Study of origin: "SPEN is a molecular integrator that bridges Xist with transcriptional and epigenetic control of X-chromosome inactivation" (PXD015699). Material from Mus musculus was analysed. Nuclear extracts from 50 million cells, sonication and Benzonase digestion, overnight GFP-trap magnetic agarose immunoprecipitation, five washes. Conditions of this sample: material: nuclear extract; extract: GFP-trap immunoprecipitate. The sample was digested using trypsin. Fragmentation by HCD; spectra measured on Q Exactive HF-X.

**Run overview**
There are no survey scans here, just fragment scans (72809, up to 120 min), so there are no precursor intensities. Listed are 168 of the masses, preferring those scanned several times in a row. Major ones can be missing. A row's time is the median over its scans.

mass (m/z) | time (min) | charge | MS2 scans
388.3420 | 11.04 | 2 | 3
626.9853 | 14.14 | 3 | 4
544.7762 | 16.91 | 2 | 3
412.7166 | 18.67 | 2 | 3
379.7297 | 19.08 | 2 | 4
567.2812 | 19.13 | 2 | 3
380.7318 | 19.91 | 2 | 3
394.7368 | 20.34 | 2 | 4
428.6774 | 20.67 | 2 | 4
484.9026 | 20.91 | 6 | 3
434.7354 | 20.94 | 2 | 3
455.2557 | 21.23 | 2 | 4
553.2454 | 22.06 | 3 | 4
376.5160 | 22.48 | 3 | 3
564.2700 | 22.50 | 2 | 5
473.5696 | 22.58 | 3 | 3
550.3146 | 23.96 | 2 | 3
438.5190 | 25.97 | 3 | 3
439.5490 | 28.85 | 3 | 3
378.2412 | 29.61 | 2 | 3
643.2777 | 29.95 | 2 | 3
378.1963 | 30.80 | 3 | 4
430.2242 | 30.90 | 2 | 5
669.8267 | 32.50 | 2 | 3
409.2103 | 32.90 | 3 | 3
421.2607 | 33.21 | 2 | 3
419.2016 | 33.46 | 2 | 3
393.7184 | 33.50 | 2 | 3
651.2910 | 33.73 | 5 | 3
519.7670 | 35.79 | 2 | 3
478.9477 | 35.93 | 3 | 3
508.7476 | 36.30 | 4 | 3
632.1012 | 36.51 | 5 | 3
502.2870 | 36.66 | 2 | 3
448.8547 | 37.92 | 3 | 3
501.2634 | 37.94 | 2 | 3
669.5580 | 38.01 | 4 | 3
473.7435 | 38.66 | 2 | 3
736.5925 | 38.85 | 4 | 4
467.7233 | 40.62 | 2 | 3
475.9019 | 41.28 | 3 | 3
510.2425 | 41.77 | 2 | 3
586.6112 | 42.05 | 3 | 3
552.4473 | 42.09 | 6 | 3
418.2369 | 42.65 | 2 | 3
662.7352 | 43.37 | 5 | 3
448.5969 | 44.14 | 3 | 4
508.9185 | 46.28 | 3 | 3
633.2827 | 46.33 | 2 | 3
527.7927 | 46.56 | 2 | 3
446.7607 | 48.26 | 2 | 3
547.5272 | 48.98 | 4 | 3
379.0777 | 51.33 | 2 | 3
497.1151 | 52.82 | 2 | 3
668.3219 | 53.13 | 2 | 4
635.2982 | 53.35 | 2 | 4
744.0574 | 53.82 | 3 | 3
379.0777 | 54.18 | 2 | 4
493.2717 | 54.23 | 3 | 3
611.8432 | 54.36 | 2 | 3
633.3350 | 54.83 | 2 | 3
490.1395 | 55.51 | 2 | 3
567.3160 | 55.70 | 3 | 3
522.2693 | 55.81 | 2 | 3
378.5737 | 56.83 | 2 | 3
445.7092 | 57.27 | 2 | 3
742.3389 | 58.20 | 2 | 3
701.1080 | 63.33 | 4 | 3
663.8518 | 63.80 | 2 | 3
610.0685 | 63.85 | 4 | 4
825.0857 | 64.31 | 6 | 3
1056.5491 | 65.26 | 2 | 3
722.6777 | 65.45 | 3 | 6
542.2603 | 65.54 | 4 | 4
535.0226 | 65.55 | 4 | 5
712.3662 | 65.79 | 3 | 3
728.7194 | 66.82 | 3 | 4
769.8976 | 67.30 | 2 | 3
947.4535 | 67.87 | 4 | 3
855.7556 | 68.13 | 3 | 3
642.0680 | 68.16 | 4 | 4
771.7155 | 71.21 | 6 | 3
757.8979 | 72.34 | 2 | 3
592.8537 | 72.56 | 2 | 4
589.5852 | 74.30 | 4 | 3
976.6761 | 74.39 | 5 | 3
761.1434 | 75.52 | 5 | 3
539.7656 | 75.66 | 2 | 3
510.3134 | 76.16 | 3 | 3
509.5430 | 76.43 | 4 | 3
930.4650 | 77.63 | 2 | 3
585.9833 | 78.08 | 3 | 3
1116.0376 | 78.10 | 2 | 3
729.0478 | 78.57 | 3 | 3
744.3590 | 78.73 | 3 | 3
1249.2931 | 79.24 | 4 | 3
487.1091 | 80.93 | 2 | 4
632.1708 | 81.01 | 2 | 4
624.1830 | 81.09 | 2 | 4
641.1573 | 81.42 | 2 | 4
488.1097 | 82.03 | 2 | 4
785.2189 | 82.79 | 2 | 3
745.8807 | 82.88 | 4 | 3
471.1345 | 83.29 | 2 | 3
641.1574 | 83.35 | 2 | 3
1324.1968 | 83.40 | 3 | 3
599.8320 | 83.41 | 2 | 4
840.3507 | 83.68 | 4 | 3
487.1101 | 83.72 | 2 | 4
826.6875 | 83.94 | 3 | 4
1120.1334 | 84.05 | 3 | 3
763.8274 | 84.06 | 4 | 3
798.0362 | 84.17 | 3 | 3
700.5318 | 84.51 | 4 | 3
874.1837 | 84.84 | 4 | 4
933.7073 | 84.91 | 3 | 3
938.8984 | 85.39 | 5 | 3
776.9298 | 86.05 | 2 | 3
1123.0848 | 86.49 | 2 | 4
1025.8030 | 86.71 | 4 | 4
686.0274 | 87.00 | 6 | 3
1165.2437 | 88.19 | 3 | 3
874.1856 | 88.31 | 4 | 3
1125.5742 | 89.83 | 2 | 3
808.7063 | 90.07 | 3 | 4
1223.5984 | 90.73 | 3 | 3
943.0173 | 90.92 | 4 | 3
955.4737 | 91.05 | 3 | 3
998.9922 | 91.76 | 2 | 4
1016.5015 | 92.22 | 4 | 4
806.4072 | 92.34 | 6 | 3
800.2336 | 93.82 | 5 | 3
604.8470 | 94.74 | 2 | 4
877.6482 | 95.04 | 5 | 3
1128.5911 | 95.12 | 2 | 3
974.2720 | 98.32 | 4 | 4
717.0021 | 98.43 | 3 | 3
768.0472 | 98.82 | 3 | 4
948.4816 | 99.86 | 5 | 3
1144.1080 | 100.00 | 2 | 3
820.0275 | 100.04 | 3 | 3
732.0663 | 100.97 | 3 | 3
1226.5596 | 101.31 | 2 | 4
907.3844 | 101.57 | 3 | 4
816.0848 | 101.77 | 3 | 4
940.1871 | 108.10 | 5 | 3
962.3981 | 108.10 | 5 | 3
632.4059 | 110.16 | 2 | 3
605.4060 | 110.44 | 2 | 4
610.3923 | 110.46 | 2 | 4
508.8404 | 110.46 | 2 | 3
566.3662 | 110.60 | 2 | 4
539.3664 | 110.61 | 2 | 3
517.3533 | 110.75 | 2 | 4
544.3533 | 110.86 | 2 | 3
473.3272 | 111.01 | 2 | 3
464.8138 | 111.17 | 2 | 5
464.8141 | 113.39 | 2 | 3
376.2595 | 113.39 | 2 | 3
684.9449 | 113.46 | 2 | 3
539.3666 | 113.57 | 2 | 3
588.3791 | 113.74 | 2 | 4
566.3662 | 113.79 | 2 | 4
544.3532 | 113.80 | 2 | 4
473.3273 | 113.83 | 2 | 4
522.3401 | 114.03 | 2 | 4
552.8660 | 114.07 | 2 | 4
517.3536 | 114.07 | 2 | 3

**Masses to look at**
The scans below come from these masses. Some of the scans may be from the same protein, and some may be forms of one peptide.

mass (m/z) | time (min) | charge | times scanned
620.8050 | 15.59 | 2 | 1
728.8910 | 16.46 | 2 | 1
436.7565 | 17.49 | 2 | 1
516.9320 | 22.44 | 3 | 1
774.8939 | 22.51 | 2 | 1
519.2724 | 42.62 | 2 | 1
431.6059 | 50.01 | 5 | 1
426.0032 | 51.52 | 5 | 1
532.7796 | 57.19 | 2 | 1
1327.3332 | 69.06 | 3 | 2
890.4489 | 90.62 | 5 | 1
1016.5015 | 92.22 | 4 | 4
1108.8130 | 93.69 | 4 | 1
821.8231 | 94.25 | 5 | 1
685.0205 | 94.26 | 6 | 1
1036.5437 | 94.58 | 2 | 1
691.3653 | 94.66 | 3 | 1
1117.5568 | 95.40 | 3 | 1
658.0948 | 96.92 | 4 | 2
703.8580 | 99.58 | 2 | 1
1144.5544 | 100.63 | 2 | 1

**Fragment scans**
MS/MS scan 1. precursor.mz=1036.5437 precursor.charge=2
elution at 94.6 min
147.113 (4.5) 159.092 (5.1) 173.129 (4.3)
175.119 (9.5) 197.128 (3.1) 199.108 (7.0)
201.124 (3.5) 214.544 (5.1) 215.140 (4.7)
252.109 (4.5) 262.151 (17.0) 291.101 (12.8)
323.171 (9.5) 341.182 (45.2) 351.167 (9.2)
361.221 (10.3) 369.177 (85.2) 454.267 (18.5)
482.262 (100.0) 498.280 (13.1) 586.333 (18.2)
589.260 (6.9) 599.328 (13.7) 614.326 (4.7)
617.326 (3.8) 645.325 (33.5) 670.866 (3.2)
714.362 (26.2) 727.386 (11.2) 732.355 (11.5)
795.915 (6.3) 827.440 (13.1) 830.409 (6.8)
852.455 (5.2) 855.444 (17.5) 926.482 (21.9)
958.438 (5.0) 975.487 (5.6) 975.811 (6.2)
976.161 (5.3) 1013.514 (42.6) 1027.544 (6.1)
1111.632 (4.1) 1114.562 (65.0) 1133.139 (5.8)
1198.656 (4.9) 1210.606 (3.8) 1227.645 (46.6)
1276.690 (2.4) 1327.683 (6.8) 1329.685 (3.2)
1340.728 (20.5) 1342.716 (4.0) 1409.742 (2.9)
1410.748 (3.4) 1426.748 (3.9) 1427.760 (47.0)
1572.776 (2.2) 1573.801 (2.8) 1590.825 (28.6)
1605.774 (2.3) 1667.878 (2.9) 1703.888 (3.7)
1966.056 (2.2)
Candidates, best first:
#1 [-17.0265]-QGSILYSLLTSAQQTHVSR, probability 99%
Labelled peaks: 173.129 = int. SI-CO; 175.119 = y1+; 197.128 = int. LT-H2O; 201.124 = int. SI; 215.140 = int. LT; 262.151 = y2+; 341.182 = a4+; 351.167 = b4-H2O+; 361.221 = y3+; 369.177 = b4+; 454.267 = a5+; 482.262 = b5+; 498.280 = y4+; 599.328 = y5+; 614.326 = y11++; 617.326 = a6+; 645.325 = b6+; 670.866 = y12++; 727.386 = y6+; 732.355 = b7+; 795.915 = y14++; 852.455 = y15++; 855.444 = y7+; 926.482 = y8+; 1013.514 = y9+; 1027.544 = parent-H2O++; 1114.562 = y10+; 1227.645 = y11+; 1327.683 = b13-H2O+; 1340.728 = y12+; 1409.742 = y13-H2O+; 1410.748 = y13-NH3+; 1427.760 = y13+; 1573.801 = y14-NH3+; 1590.825 = y14+

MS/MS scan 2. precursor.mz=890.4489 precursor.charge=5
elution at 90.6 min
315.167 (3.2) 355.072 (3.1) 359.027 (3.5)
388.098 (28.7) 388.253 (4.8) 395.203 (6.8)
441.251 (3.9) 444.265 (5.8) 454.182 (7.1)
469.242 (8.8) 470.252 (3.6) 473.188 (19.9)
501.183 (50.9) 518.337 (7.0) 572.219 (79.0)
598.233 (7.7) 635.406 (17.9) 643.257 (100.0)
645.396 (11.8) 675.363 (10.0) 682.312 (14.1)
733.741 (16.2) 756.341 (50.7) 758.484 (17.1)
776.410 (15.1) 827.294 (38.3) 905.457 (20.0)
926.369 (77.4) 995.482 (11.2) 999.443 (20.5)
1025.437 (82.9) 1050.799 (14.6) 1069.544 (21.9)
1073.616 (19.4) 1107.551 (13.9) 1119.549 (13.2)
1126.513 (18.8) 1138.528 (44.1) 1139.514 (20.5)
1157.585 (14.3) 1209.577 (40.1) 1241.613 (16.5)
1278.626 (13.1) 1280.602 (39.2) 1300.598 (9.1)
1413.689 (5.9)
Candidates, best first:
#1 MEPENKYLPELM[+15.9949]AEKDSLDPSFTHAMQLLSVEIEKIQK, probability 25%
#2 M[+15.9949]EPENKYLPELMAEKDSLDPSFTHAMQLLSVEIEKIQK, probability 20%
#3 MEPENKYLPELMAEKDSLDPSFTHAM[+15.9949]QLLSVEIEKIQK, probability 15%
The site of the modification is ambiguous.
Labelled peaks (top candidate): 388.253 = y3+; 444.265 = y7++; 645.396 = y5+; 733.741 = y19+++; 758.484 = y6+; 1073.616 = y9+

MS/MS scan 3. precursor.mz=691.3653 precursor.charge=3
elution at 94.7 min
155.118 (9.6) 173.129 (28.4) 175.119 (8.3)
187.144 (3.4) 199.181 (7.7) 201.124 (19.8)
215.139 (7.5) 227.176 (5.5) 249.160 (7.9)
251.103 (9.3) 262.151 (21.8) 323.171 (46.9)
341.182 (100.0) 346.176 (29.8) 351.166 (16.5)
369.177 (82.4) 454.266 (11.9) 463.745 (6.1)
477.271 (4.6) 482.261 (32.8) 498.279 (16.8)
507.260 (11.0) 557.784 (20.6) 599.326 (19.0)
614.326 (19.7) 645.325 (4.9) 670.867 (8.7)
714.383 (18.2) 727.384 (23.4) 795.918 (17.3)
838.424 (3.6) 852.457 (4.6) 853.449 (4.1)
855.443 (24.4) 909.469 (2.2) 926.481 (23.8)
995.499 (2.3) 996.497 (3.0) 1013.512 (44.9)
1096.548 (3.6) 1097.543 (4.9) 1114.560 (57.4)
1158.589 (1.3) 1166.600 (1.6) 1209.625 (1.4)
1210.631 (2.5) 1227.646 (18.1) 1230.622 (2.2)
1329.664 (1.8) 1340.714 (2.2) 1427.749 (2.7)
Same neutral mass as scan 1, at another charge and at about the same time. Shared peaks include scan 1's y9+, y10+, y11+, y11++, y12++, y13+, y14++ and y15++.
Candidates, best first:
#1 [-17.0265]-QGSILYSLLTSAQQTHVSR, probability 99%
Labelled peaks: 173.129 = int. SI-CO; 175.119 = y1+; 187.144 = int. LT-CO; 199.181 = int. IL-CO; 201.124 = int. SI; 215.139 = int. LT; 227.176 = int. IL; 251.103 = int. YS; 262.151 = y2+; 341.182 = a4+; 351.166 = b4-H2O+; 369.177 = b4+; 454.266 = a5+; 463.745 = y8++; 477.271 = int. SILY; 482.261 = b5+; 498.279 = y4+; 507.260 = y9++; 557.784 = y10++; 599.326 = y5+; 614.326 = y11++; 645.325 = b6+; 670.867 = y12++; 714.383 = y13++; 727.384 = y6+; 795.918 = y14++; 838.424 = y7-NH3+; 852.457 = y15++; 855.443 = y7+; 926.481 = y8+; 995.499 = y9-H2O+; 1013.512 = y9+; 1096.548 = y10-H2O+; 1097.543 = y10-NH3+; 1114.560 = y10+; 1209.625 = y11-H2O+; 1227.646 = y11+; 1427.749 = y13+

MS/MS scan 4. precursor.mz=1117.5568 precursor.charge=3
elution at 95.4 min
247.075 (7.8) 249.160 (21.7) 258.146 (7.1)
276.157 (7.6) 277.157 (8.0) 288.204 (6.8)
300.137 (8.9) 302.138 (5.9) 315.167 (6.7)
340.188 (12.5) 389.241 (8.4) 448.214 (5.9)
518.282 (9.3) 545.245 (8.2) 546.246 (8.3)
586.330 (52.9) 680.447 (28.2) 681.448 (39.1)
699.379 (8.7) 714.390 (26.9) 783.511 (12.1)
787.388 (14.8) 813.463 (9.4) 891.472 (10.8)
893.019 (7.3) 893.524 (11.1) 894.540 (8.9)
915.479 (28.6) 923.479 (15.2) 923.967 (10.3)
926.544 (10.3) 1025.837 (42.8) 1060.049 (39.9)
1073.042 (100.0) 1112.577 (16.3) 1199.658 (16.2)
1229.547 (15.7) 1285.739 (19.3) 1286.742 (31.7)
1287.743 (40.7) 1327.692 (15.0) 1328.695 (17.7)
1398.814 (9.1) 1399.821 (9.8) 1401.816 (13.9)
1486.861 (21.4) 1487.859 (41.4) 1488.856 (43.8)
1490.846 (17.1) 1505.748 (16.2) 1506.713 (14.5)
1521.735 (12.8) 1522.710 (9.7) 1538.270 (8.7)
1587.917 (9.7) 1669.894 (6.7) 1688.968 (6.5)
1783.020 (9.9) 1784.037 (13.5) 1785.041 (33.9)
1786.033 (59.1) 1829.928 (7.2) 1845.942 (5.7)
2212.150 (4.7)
Candidates, best first:
#1 YLPELM[+15.9949]AEKDSLDPSFTHAMQLLSVEIEK, probability 80%
#2 YLPELMAEKDSLDPSFTHAM[+15.9949]QLLSVEIEK, probability 5%
The site of the modification is ambiguous.
Labelled peaks (top candidate): 249.160 = a2+; 258.146 = y2-H2O+; 276.157 = y2+; 277.157 = b2+; 340.188 = int. LPE; 389.241 = y3+; 518.282 = y4+; 586.330 = y10-H2O++; 699.379 = y12++; 915.479 = y16++; 1073.042 = y19++; 1521.735 = b13+; 1538.270 = b27++; 1829.928 = y16+

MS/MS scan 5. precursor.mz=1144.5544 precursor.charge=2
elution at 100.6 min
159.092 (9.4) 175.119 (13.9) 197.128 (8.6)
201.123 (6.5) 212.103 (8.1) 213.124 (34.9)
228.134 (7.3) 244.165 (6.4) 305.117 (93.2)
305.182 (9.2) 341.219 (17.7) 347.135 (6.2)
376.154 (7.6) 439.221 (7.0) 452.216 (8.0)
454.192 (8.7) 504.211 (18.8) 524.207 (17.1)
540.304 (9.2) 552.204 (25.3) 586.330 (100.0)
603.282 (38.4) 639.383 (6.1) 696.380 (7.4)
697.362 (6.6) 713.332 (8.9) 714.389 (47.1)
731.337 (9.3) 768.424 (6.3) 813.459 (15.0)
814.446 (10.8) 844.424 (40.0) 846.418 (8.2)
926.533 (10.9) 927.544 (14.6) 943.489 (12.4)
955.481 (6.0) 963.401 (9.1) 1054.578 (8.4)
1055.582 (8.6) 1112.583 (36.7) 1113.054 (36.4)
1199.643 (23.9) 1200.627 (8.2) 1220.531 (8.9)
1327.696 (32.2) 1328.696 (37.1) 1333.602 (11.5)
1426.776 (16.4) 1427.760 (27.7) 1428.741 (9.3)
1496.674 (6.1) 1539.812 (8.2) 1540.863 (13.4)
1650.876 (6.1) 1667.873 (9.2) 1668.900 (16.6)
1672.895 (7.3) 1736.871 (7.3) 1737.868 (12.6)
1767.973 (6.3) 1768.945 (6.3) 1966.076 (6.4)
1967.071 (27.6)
Candidates, best first:
#1 [+42.0106]-AGEDHPWQGSILYNLLM[+15.9949]SAK, probability 90%
Labelled peaks: 159.092 = imm. W; 201.123 = y2-NH3+; 305.182 = y3+; 452.216 = y4+; 524.207 = a5+; 552.204 = b5+; 955.481 = y8+; 963.401 = b8+; 1220.531 = b11+; 1333.602 = b12+; 1496.674 = b13+; 1672.895 = y15-CH4SO+

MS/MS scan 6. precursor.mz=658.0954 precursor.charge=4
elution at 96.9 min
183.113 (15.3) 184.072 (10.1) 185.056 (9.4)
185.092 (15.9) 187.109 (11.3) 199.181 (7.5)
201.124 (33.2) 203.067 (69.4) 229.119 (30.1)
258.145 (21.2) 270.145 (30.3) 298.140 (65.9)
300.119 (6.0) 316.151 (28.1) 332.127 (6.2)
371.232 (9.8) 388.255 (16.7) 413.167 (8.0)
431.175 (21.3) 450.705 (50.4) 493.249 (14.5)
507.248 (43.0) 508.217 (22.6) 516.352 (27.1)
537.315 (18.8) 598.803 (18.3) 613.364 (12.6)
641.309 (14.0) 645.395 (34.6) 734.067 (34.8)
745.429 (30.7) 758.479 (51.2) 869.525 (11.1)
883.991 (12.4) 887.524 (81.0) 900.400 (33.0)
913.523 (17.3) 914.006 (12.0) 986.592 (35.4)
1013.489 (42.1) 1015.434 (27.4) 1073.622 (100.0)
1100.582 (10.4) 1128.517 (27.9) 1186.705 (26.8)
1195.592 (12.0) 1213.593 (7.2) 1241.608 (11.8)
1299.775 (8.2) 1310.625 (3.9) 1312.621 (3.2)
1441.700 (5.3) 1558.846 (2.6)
Candidates, best first:
#1 DSLDPSFTHAMQLLSVEIEKIQK, probability 99%
Labelled peaks: 183.113 = int. SL-H2O; 185.056 = b2-H2O+; 185.092 = int. PS; 187.109 = int. SV; 201.124 = int. SL; 203.067 = b2+; 229.119 = int. LD; 258.145 = y2-NH3+; 298.140 = b3-H2O+; 300.119 = int. DPS; 316.151 = b3+; 371.232 = y3-NH3+; 388.255 = y3+; 413.167 = b4-H2O+; 431.175 = b4+; 516.352 = y4+; 537.315 = y9++; 641.309 = int. PSFTHA; 645.395 = y5+; 758.479 = y6+; 883.991 = y15++; 887.524 = y7+; 986.592 = y8+; 1073.622 = y9+; 1186.705 = y10+

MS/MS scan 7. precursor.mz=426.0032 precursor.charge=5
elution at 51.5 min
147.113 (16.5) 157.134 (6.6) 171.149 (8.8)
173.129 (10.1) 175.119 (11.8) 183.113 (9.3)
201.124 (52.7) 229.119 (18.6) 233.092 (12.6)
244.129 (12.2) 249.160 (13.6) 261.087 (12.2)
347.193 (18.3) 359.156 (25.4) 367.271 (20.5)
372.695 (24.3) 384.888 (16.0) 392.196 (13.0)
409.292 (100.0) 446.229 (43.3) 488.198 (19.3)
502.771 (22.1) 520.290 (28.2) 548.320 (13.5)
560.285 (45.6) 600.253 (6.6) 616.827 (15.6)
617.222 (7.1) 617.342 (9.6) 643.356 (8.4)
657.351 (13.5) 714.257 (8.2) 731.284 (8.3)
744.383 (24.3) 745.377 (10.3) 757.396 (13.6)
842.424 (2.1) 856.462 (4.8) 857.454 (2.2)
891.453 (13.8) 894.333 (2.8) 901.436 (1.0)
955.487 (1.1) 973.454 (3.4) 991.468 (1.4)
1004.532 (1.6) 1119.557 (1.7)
Candidates, best first:
#1 KDDEENYLDLFSHKNMK, probability 99%
Labelled peaks: 147.113 = y1+; 201.124 = int. LD-CO; 229.119 = int. LD; 244.129 = b2+; 359.156 = b3+; 372.695 = y6++; 392.196 = y3+; 446.229 = y7++; 488.198 = b4+; 502.771 = y8++; 520.290 = y4+; 560.285 = y9++; 616.827 = y10++; 657.351 = y5+; 714.257 = b6-NH3+; 731.284 = b6+; 744.383 = y6+; 891.453 = y7+; 1004.532 = y8+; 1119.557 = y9+

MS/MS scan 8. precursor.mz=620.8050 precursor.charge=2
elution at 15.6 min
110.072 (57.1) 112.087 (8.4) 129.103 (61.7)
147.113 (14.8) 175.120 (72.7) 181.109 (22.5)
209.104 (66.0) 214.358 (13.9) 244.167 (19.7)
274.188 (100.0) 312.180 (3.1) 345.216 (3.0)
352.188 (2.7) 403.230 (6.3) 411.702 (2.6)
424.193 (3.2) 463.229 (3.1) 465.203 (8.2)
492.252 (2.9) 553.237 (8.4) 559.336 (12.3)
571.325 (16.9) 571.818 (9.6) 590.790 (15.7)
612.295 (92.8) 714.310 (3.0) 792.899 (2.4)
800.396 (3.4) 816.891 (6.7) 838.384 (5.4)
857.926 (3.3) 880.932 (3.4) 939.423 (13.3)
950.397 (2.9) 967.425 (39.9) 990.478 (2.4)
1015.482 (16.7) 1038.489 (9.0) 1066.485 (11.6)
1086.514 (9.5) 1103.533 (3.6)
Candidates, best first:
#1 HASQEEREVR, probability 99%
Labelled peaks: 110.072 = imm. H; 112.087 = imm. R-NH3; 175.120 = y1+; 181.109 = a2+; 209.104 = b2+; 274.188 = y2+; 403.230 = y3+; 424.193 = b4+; 553.237 = b5+; 559.336 = y4+; 612.295 = parent-NH3++; 800.396 = y6-NH3+; 838.384 = b7+; 950.397 = b8-NH3+; 967.425 = b8+; 1015.482 = y8-NH3+; 1066.485 = b9+; 1086.514 = y9-NH3+; 1103.533 = y9+

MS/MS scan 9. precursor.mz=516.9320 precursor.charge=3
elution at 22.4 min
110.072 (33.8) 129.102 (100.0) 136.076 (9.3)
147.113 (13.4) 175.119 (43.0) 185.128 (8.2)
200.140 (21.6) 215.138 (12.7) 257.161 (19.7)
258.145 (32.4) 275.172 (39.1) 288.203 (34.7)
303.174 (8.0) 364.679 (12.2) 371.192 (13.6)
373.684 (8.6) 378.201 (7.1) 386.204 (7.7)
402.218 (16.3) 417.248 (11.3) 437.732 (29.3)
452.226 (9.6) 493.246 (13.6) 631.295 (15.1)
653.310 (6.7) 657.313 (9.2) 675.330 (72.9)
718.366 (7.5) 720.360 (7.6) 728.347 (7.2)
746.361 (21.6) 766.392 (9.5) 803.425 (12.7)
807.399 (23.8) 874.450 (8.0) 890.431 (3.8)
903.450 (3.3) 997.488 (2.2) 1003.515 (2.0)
Candidates, best first:
#1 GSMRDKAKEEELR, probability 99%
Labelled peaks: 175.119 = y1+; 200.140 = int. KA; 258.145 = int. KE; 288.203 = y2+; 364.679 = b7-H2O++; 373.684 = b7++; 402.218 = y6++; 417.248 = y3+; 437.732 = b8++; 493.246 = b9-H2O++; 631.295 = b11++; 657.313 = b6-H2O+; 675.330 = b6+; 718.366 = a7+; 728.347 = b7-H2O+; 746.361 = b7+; 803.425 = y6+; 874.450 = b8+

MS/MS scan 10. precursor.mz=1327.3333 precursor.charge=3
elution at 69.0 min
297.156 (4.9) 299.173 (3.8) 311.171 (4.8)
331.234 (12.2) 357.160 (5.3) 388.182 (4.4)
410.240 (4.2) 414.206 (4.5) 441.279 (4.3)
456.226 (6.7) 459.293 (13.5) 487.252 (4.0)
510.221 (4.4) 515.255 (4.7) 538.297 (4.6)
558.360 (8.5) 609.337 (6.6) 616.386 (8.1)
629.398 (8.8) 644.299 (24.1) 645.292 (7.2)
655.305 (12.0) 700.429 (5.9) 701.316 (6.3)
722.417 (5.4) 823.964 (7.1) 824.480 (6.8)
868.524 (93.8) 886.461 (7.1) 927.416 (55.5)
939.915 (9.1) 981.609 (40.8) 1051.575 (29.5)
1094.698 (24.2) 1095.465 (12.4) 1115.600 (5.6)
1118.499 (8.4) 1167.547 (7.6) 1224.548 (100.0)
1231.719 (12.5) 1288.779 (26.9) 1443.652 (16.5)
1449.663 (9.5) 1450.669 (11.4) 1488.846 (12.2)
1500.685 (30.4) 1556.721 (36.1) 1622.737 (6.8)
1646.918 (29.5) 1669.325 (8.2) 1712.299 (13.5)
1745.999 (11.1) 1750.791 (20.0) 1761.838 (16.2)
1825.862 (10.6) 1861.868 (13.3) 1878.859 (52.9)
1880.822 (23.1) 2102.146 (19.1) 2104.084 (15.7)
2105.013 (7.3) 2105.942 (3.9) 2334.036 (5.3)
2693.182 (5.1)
Candidates, best first:
#1 RQETEGPEPAEPQATEQPQMVSAEAGHLLPAAAVQAIK, probability 99%
Labelled peaks: 297.156 = int. PQA; 299.173 = int. AVQ; 311.171 = int. PAAA; 331.234 = y3+; 357.160 = int. PQM; 410.240 = int. PAAAV; 414.206 = b3+; 441.279 = y4-H2O+; 456.226 = int. PQMV; 459.293 = y4+; 515.255 = b4+; 538.297 = int. PAAAVQ; 558.360 = y5+; 616.386 = y12++; 629.398 = y6+; 644.299 = b5+; 655.305 = int. PQATEQ; 700.429 = y7+; 701.316 = b6+; 823.964 = y17++; 868.524 = y9+; 927.416 = b8+; 939.915 = b17++; 981.609 = y10+; 1051.575 = y21++; 1094.698 = y11+; 1115.600 = y22++; 1167.547 = b21++; 1224.548 = b11+; 1288.779 = y13+; 1443.652 = b27++; 1449.663 = b13+; 1450.669 = b13+ 13C; 1488.846 = y15+; 1556.721 = b29++; 1646.918 = y17+; 1745.999 = y18+; 1750.791 = b16+; 1878.859 = b17+; 2102.146 = y21+; 2334.036 = b21+

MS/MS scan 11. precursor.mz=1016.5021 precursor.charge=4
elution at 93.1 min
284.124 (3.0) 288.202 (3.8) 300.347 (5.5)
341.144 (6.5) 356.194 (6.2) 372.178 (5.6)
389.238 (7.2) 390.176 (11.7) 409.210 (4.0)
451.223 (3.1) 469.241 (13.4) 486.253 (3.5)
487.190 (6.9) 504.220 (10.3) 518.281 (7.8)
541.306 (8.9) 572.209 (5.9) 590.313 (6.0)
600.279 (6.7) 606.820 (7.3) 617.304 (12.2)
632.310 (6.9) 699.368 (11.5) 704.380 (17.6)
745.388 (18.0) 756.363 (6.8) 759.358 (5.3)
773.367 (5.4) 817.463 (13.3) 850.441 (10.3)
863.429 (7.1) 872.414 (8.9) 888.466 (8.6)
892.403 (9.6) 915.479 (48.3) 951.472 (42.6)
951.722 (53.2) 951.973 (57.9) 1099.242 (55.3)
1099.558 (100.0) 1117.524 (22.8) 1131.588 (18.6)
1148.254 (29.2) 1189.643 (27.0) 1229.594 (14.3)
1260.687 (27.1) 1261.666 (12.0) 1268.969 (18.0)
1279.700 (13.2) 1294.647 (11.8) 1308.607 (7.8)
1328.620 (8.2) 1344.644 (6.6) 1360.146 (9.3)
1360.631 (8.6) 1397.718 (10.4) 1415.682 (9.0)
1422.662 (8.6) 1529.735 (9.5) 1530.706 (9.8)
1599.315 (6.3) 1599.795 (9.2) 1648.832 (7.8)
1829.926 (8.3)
Candidates, best first:
#1 MEPENKYLPELMAEKDSLDPSFTHAMQLLSVEIEK, probability 90%
Labelled peaks: 341.144 = int. PEN; 372.178 = int. EIE; 389.238 = y3+; 469.241 = int. PENK; 487.190 = b4+; 518.281 = y4+; 699.368 = y12++; 704.380 = y6+; 745.388 = int. PENKYL; 817.463 = y7+; 863.429 = y23+++; 892.403 = b7+; 915.479 = y16++; 951.472 = y33++++; 951.722 = y33++++ 13C; 951.973 = y33++++ 13C2; 1117.524 = b19++; 1189.643 = y10+; 1260.687 = y11+; 1294.647 = y23++; 1344.644 = b11+; 1360.146 = y24++; 1397.718 = y12+; 1529.735 = y27++; 1829.926 = y16+

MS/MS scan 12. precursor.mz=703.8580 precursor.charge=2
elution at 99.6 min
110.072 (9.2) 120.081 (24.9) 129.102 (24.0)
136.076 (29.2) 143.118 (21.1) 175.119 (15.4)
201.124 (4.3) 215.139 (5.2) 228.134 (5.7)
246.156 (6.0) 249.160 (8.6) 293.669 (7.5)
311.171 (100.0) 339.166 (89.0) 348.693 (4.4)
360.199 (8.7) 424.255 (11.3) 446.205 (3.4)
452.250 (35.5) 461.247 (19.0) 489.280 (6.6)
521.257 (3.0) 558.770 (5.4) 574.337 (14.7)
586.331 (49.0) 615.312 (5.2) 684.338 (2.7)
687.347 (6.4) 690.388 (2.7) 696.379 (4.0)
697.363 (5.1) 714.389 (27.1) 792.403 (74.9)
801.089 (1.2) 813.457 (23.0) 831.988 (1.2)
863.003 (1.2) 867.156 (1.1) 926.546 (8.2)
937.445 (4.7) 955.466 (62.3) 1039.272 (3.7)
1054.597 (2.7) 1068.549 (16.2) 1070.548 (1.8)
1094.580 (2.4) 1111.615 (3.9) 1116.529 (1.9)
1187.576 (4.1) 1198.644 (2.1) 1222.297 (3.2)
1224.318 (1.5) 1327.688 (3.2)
Candidates, best first:
#1 [-17.0265]-QGGILYSMLTNAR, probability 99%
Labelled peaks: 136.076 = imm. Y; 175.119 = y1+; 215.139 = int. LT; 228.134 = int. GGI; 246.156 = y2+; 311.171 = a4+; 339.166 = b4+; 360.199 = y3+; 424.255 = a5+; 452.250 = b5+; 461.247 = y4+; 615.312 = b6+; 684.338 = b7-H2O+; 792.403 = y7+; 955.466 = y8+; 1068.549 = y9+

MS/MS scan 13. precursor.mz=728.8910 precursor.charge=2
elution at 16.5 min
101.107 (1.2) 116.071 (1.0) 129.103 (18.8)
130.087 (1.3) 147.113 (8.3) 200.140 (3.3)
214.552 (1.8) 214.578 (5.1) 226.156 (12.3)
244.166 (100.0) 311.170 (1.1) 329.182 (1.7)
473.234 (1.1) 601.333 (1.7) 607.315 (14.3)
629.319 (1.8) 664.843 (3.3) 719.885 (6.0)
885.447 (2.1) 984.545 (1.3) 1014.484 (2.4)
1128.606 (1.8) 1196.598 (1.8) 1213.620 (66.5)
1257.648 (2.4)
Candidates, best first:
#1 AKEEELRKGGDPK, probability 99%
Labelled peaks: 101.107 = imm. K; 129.103 = y1-H2O+; 130.087 = y1-NH3+; 147.113 = y1+; 200.140 = b2+; 226.156 = y2-H2O+; 244.166 = y2+; 311.170 = b3-H2O+; 329.182 = b3+; 473.234 = y5+; 601.333 = y6+; 607.315 = b11++; 629.319 = y11++; 719.885 = parent-H2O++; 984.545 = b8+; 1128.606 = y10+; 1196.598 = b11-NH3+; 1213.620 = b11+; 1257.648 = y11+

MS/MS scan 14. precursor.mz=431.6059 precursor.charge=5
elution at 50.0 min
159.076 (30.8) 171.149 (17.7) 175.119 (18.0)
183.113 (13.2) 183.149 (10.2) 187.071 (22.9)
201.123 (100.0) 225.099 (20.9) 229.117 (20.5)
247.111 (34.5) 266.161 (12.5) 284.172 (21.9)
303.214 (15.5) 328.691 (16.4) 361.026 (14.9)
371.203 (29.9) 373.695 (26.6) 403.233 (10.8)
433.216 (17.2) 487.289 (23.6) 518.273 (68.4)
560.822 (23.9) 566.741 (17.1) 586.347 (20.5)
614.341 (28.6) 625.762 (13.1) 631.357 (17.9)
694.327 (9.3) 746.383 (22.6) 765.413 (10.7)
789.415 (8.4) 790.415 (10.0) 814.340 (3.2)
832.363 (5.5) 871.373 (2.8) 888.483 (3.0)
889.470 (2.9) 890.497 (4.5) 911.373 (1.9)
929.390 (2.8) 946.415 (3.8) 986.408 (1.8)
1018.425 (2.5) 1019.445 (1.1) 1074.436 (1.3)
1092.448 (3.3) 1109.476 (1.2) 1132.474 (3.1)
Candidates, best first:
#1 GESKKDDEENYLDLFSHK, probability 90%
Labelled peaks: 159.076 = a2+; 187.071 = b2+; 266.161 = y2-H2O+; 284.172 = y2+; 371.203 = y3+; 373.695 = y6++; 518.273 = y4+; 566.741 = b10++; 631.357 = y5+; 746.383 = y6+; 871.373 = b8-H2O+; 1018.425 = b9+; 1132.474 = b10+

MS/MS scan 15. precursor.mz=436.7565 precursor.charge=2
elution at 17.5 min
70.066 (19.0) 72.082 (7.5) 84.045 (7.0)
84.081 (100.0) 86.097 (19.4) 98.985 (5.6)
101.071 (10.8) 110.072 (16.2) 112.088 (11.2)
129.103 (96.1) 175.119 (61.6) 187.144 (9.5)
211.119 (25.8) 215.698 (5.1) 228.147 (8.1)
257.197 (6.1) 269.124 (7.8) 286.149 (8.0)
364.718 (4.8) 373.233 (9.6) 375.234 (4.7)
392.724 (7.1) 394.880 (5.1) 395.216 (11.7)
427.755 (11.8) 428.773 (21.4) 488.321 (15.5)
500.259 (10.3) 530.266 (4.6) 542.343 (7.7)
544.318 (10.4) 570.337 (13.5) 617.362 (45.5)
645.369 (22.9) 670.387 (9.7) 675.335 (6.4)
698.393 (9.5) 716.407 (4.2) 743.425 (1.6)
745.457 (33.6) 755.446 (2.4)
Candidates, best first:
#1 ARTAGIQR, probability 95%
Labelled peaks: 84.045 = imm. Q-NH3; 86.097 = imm. L/I; 101.071 = imm. Q; 112.088 = imm. R-NH3; 175.119 = y1+; 211.119 = b2-NH3+; 228.147 = b2+; 286.149 = y2-NH3+; 392.724 = y7-NH3++; 427.755 = parent-H2O++; 542.343 = a6+; 544.318 = y5+; 570.337 = b6+; 645.369 = y6+; 698.393 = b7+

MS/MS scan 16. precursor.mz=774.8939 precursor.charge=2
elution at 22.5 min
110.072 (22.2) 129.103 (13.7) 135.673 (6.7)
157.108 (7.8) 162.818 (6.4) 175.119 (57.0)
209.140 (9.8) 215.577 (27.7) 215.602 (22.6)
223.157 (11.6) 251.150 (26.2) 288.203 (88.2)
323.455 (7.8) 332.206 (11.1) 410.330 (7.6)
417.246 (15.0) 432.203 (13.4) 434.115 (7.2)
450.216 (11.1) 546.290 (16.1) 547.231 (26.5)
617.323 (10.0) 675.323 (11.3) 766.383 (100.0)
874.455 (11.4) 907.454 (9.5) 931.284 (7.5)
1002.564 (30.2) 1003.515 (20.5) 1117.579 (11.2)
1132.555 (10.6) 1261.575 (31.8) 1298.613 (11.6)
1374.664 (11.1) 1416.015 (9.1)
Same neutral mass as scan 9, in a different charge state and at about the same time. Recurring here: that scan's b6+, b8+, y1+, y2+ and y3+.
Candidates, best first:
#1 GSMRDKAKEEELR, probability 99%
Labelled peaks: 157.108 = y1-H2O+; 175.119 = y1+; 288.203 = y2+; 417.246 = y3+; 432.203 = b4+; 546.290 = y4+; 547.231 = b5+; 675.323 = b6+; 766.383 = parent-NH3++; 874.455 = b8+; 1002.564 = y8+; 1003.515 = b9+; 1117.579 = y9+; 1132.555 = b10+; 1261.575 = b11+; 1374.664 = b12+

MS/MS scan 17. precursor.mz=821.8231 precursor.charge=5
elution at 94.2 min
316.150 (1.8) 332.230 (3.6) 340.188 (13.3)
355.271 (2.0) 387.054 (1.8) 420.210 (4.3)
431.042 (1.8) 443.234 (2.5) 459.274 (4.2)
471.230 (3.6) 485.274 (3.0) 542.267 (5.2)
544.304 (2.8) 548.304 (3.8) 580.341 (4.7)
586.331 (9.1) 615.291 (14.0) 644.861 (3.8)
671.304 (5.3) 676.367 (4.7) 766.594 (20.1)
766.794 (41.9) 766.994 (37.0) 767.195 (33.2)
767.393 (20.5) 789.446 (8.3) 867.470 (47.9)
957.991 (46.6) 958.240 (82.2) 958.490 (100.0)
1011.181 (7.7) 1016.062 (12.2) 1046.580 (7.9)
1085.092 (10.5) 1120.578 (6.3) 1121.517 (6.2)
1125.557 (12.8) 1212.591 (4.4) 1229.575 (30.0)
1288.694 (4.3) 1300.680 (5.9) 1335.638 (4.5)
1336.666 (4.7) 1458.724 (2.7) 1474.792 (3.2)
Candidates, best first:
#1 YLPELMAEKDSLDPSFTHAMQLLSVEIEKIQKGESK, probability 90%
Labelled peaks: 420.210 = y4+; 459.274 = y8++; 548.304 = y5+; 580.341 = y10++; 644.861 = y11++; 676.367 = y6+; 766.594 = y34^5; 766.794 = y34^5 13C; 766.994 = y34^5 13C2; 767.195 = y34^5 13C3; 789.446 = y7+; 867.470 = y23+++; 1016.062 = y18++; 1046.580 = y9+; 1288.694 = y11+; 1300.680 = y23++; 1474.792 = y13+

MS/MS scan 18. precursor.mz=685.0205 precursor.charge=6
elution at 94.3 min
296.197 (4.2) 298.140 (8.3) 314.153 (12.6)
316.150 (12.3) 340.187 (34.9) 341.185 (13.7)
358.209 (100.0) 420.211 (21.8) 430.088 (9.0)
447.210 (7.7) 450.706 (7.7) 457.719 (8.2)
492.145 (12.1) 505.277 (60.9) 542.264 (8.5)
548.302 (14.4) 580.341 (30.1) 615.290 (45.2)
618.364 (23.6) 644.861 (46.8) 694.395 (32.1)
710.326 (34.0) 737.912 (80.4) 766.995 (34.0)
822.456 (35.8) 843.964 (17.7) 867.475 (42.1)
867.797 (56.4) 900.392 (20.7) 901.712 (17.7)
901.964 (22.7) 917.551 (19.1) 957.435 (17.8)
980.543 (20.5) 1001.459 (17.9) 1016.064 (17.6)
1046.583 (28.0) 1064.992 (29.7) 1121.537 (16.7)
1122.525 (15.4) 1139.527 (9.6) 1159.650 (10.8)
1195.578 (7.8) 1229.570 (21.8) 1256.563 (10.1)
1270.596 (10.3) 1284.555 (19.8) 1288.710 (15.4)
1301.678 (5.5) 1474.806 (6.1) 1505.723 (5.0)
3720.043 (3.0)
The same neutral mass as scan 17, in a different charge state and at about the same time. Recurring here: that scan's y5+, y9+, y10++, y11+, y11++, y13+, y18++ and y23+++.
Candidates, best first:
#1 YLPELMAEKDSLDPSFTHAMQLLSVEIEKIQKGESK, probability 90%
Labelled peaks: 298.140 = int. DSL-H2O; 316.150 = int. DSL; 340.187 = int. LPE; 420.211 = y4+; 542.264 = int. PELMA; 548.302 = y5+; 580.341 = y10++; 644.861 = y11++; 694.395 = y12++; 737.912 = y13++; 867.475 = y23+++; 917.551 = y8+; 980.543 = y17++; 1016.064 = y18++; 1046.583 = y9+; 1064.992 = b19-NH3++; 1288.710 = y11+; 1474.806 = y13+; 1505.723 = b13+

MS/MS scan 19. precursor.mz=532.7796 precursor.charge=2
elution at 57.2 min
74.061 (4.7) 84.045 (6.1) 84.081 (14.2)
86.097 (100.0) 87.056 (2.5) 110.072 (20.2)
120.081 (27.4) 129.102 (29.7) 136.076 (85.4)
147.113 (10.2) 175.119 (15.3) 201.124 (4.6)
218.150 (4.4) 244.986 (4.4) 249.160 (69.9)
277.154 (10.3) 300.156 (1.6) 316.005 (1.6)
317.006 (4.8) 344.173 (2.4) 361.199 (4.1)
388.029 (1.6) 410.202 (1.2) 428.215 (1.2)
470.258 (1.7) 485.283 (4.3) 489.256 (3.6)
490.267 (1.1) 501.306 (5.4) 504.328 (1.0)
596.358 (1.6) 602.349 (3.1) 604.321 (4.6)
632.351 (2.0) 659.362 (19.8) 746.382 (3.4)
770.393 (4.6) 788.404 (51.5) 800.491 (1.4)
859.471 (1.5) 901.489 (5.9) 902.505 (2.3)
Candidates, best first:
#1 YIEGLQWR, probability 99%
Labelled peaks: 84.045 = imm. E-H2O; 86.097 = imm. L/I; 136.076 = imm. Y; 175.119 = y1+; 249.160 = a2+; 277.154 = b2+; 300.156 = int. IEG; 344.173 = y2-NH3+; 361.199 = y2+; 428.215 = int. EGLQ; 489.256 = y3+; 659.362 = y5+; 770.393 = y6-H2O+; 788.404 = y6+; 901.489 = y7+

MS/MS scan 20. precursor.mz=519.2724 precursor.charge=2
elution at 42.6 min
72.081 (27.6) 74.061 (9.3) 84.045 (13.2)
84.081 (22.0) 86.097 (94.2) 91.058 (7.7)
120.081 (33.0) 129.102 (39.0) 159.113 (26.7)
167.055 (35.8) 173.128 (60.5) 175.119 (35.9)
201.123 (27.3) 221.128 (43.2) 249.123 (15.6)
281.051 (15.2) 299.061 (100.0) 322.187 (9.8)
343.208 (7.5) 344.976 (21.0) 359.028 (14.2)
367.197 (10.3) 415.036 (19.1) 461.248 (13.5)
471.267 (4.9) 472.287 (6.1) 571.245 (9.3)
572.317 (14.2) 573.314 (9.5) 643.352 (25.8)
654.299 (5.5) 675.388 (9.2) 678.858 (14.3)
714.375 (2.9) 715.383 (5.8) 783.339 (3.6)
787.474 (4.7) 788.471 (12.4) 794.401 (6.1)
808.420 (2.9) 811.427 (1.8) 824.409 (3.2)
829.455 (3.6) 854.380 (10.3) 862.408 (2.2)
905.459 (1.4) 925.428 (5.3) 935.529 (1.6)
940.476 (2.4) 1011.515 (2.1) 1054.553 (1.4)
Candidates, best first:
#1 [-17.0265]-QPSVATQAPR, probability 98%
Labelled peaks: 72.081 = imm. V; 74.061 = imm. T; 84.045 = a1+; 175.119 = y1+; 343.208 = y3+; 471.267 = y4+; 572.317 = y5+; 643.352 = y6+; 829.455 = y8+

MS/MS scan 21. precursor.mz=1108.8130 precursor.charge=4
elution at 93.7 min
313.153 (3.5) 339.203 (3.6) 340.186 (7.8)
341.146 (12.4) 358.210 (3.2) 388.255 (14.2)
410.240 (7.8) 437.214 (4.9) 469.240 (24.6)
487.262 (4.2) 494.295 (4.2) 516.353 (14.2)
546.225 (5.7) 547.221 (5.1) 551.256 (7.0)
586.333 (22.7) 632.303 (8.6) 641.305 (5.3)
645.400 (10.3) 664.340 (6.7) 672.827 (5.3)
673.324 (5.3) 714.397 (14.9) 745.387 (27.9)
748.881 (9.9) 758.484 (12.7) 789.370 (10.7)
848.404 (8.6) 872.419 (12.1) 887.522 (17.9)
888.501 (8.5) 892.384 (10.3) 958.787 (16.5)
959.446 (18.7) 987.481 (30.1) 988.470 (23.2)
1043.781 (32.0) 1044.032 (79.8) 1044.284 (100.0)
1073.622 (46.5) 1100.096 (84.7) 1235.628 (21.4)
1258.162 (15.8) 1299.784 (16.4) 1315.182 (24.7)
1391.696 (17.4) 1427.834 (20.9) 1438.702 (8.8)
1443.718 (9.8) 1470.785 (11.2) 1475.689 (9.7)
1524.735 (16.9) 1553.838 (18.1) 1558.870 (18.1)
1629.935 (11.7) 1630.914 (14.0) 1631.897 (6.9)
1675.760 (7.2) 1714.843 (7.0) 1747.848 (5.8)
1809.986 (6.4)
Compared with scan 11, the neutral mass is about 369.24 Da heavier. The peaks in common include scan 11's b7+. Moved by the same mass: that scan's y3+ to 758.484 (y6+ here), y4+ to 887.522 (y7+ here), y6+ to 1073.622 (y9+ here), y10+ to 1558.870 (y13+ here), y11+ to 1629.935 (y14+ here).
Candidates, best first:
#1 MEPENKYLPELMAEKDSLDPSFTHAMQLLSVEIEKIQK, probability 90%
Labelled peaks: 340.186 = int. LPE; 341.146 = int. PEN; 388.255 = y3+; 469.240 = int. PENK; 516.353 = y4+; 632.303 = int. PENKY; 641.305 = int. PSFTHA; 645.400 = y5+; 672.827 = b11++; 673.324 = b11++ 13C; 745.387 = int. PENKYL; 758.484 = y6+; 887.522 = y7+; 892.384 = b7+; 958.787 = b25+++; 1043.781 = y36++++; 1044.032 = y36++++ 13C; 1044.284 = y36++++ 13C2; 1073.622 = y9+; 1100.096 = y19++; 1299.784 = y11+; 1315.182 = y23++; 1427.834 = y12+; 1475.689 = b12+; 1558.870 = y13+; 1629.935 = y14+; 1675.760 = b14+; 1714.843 = b30-H2O++

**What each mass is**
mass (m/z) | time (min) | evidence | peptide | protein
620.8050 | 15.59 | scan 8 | HASQEEREVR | Nr0b1
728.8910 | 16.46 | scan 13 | AKEEELRKGGDPK | Khdrbs1
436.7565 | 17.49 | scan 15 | ARTAGIQR | Khdrbs1
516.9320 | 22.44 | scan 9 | GSMRDKAKEEELR | Khdrbs1 (or a close relative)
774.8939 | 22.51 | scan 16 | GSMRDKAKEEELR | Khdrbs1 (or a close relative)
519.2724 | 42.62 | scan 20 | [-17.0265]-QPSVATQAPR | Nr0b1
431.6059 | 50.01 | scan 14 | GESKKDDEENYLDLFSHK | Khdrbs1
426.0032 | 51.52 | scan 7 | KDDEENYLDLFSHKNMK | Khdrbs1
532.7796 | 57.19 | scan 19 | YIEGLQWR | Nr0b1
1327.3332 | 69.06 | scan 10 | RQETEGPEPAEPQATEQPQMVSAEAGHLLPAAAVQAIK | Nr0b1
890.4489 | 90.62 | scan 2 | MEPENKYLPELM[+15.9949]AEKDSLDPSFTHAMQLLSVEIEKIQK (only a guess) | Khdrbs1, if the peptide is right
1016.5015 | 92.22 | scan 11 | MEPENKYLPELMAEKDSLDPSFTHAMQLLSVEIEK | Khdrbs1
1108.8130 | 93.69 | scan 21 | MEPENKYLPELMAEKDSLDPSFTHAMQLLSVEIEKIQK | Khdrbs1
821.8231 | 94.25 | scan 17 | YLPELMAEKDSLDPSFTHAMQLLSVEIEKIQKGESK | Khdrbs1
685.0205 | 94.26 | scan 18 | YLPELMAEKDSLDPSFTHAMQLLSVEIEKIQKGESK | Khdrbs1
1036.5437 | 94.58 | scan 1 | [-17.0265]-QGSILYSLLTSAQQTHVSR | Nr0b1
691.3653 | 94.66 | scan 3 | [-17.0265]-QGSILYSLLTSAQQTHVSR | Nr0b1
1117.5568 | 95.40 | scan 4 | YLPELM[+15.9949]AEKDSLDPSFTHAMQLLSVEIEK (site uncertain) | Khdrbs1
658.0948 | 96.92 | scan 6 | DSLDPSFTHAMQLLSVEIEKIQK | Khdrbs1
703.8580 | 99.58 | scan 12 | [-17.0265]-QGGILYSMLTNAR | Nr0b1
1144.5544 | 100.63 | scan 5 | [+42.0106]-AGEDHPWQGSILYNLLM[+15.9949]SAK | Nr0b1

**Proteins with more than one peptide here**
- Scans 1, 3, 5, 8, 10, 12, 19 and 20: 7 peptides of Nuclear receptor subfamily 0 group B member 1 (Nr0b1, Q61066). These scans cover residues 2-21, 24-33, 76-98, 144-162, 327-364 and 401-408 of its 472 residues.
- Scans 4, 6, 7, 9, 11, 13, 14, 15, 16, 17, 18 and 21: 10 peptides of KH domain-containing, RNA-binding, signal transduction-associated protein 1 (Khdrbs1, Q60749). These scans cover residues 97-155, 201-219 and 347-354 of its 443 residues. 1 of the peptides could also come from a close relative. Scan 2 may belong here too.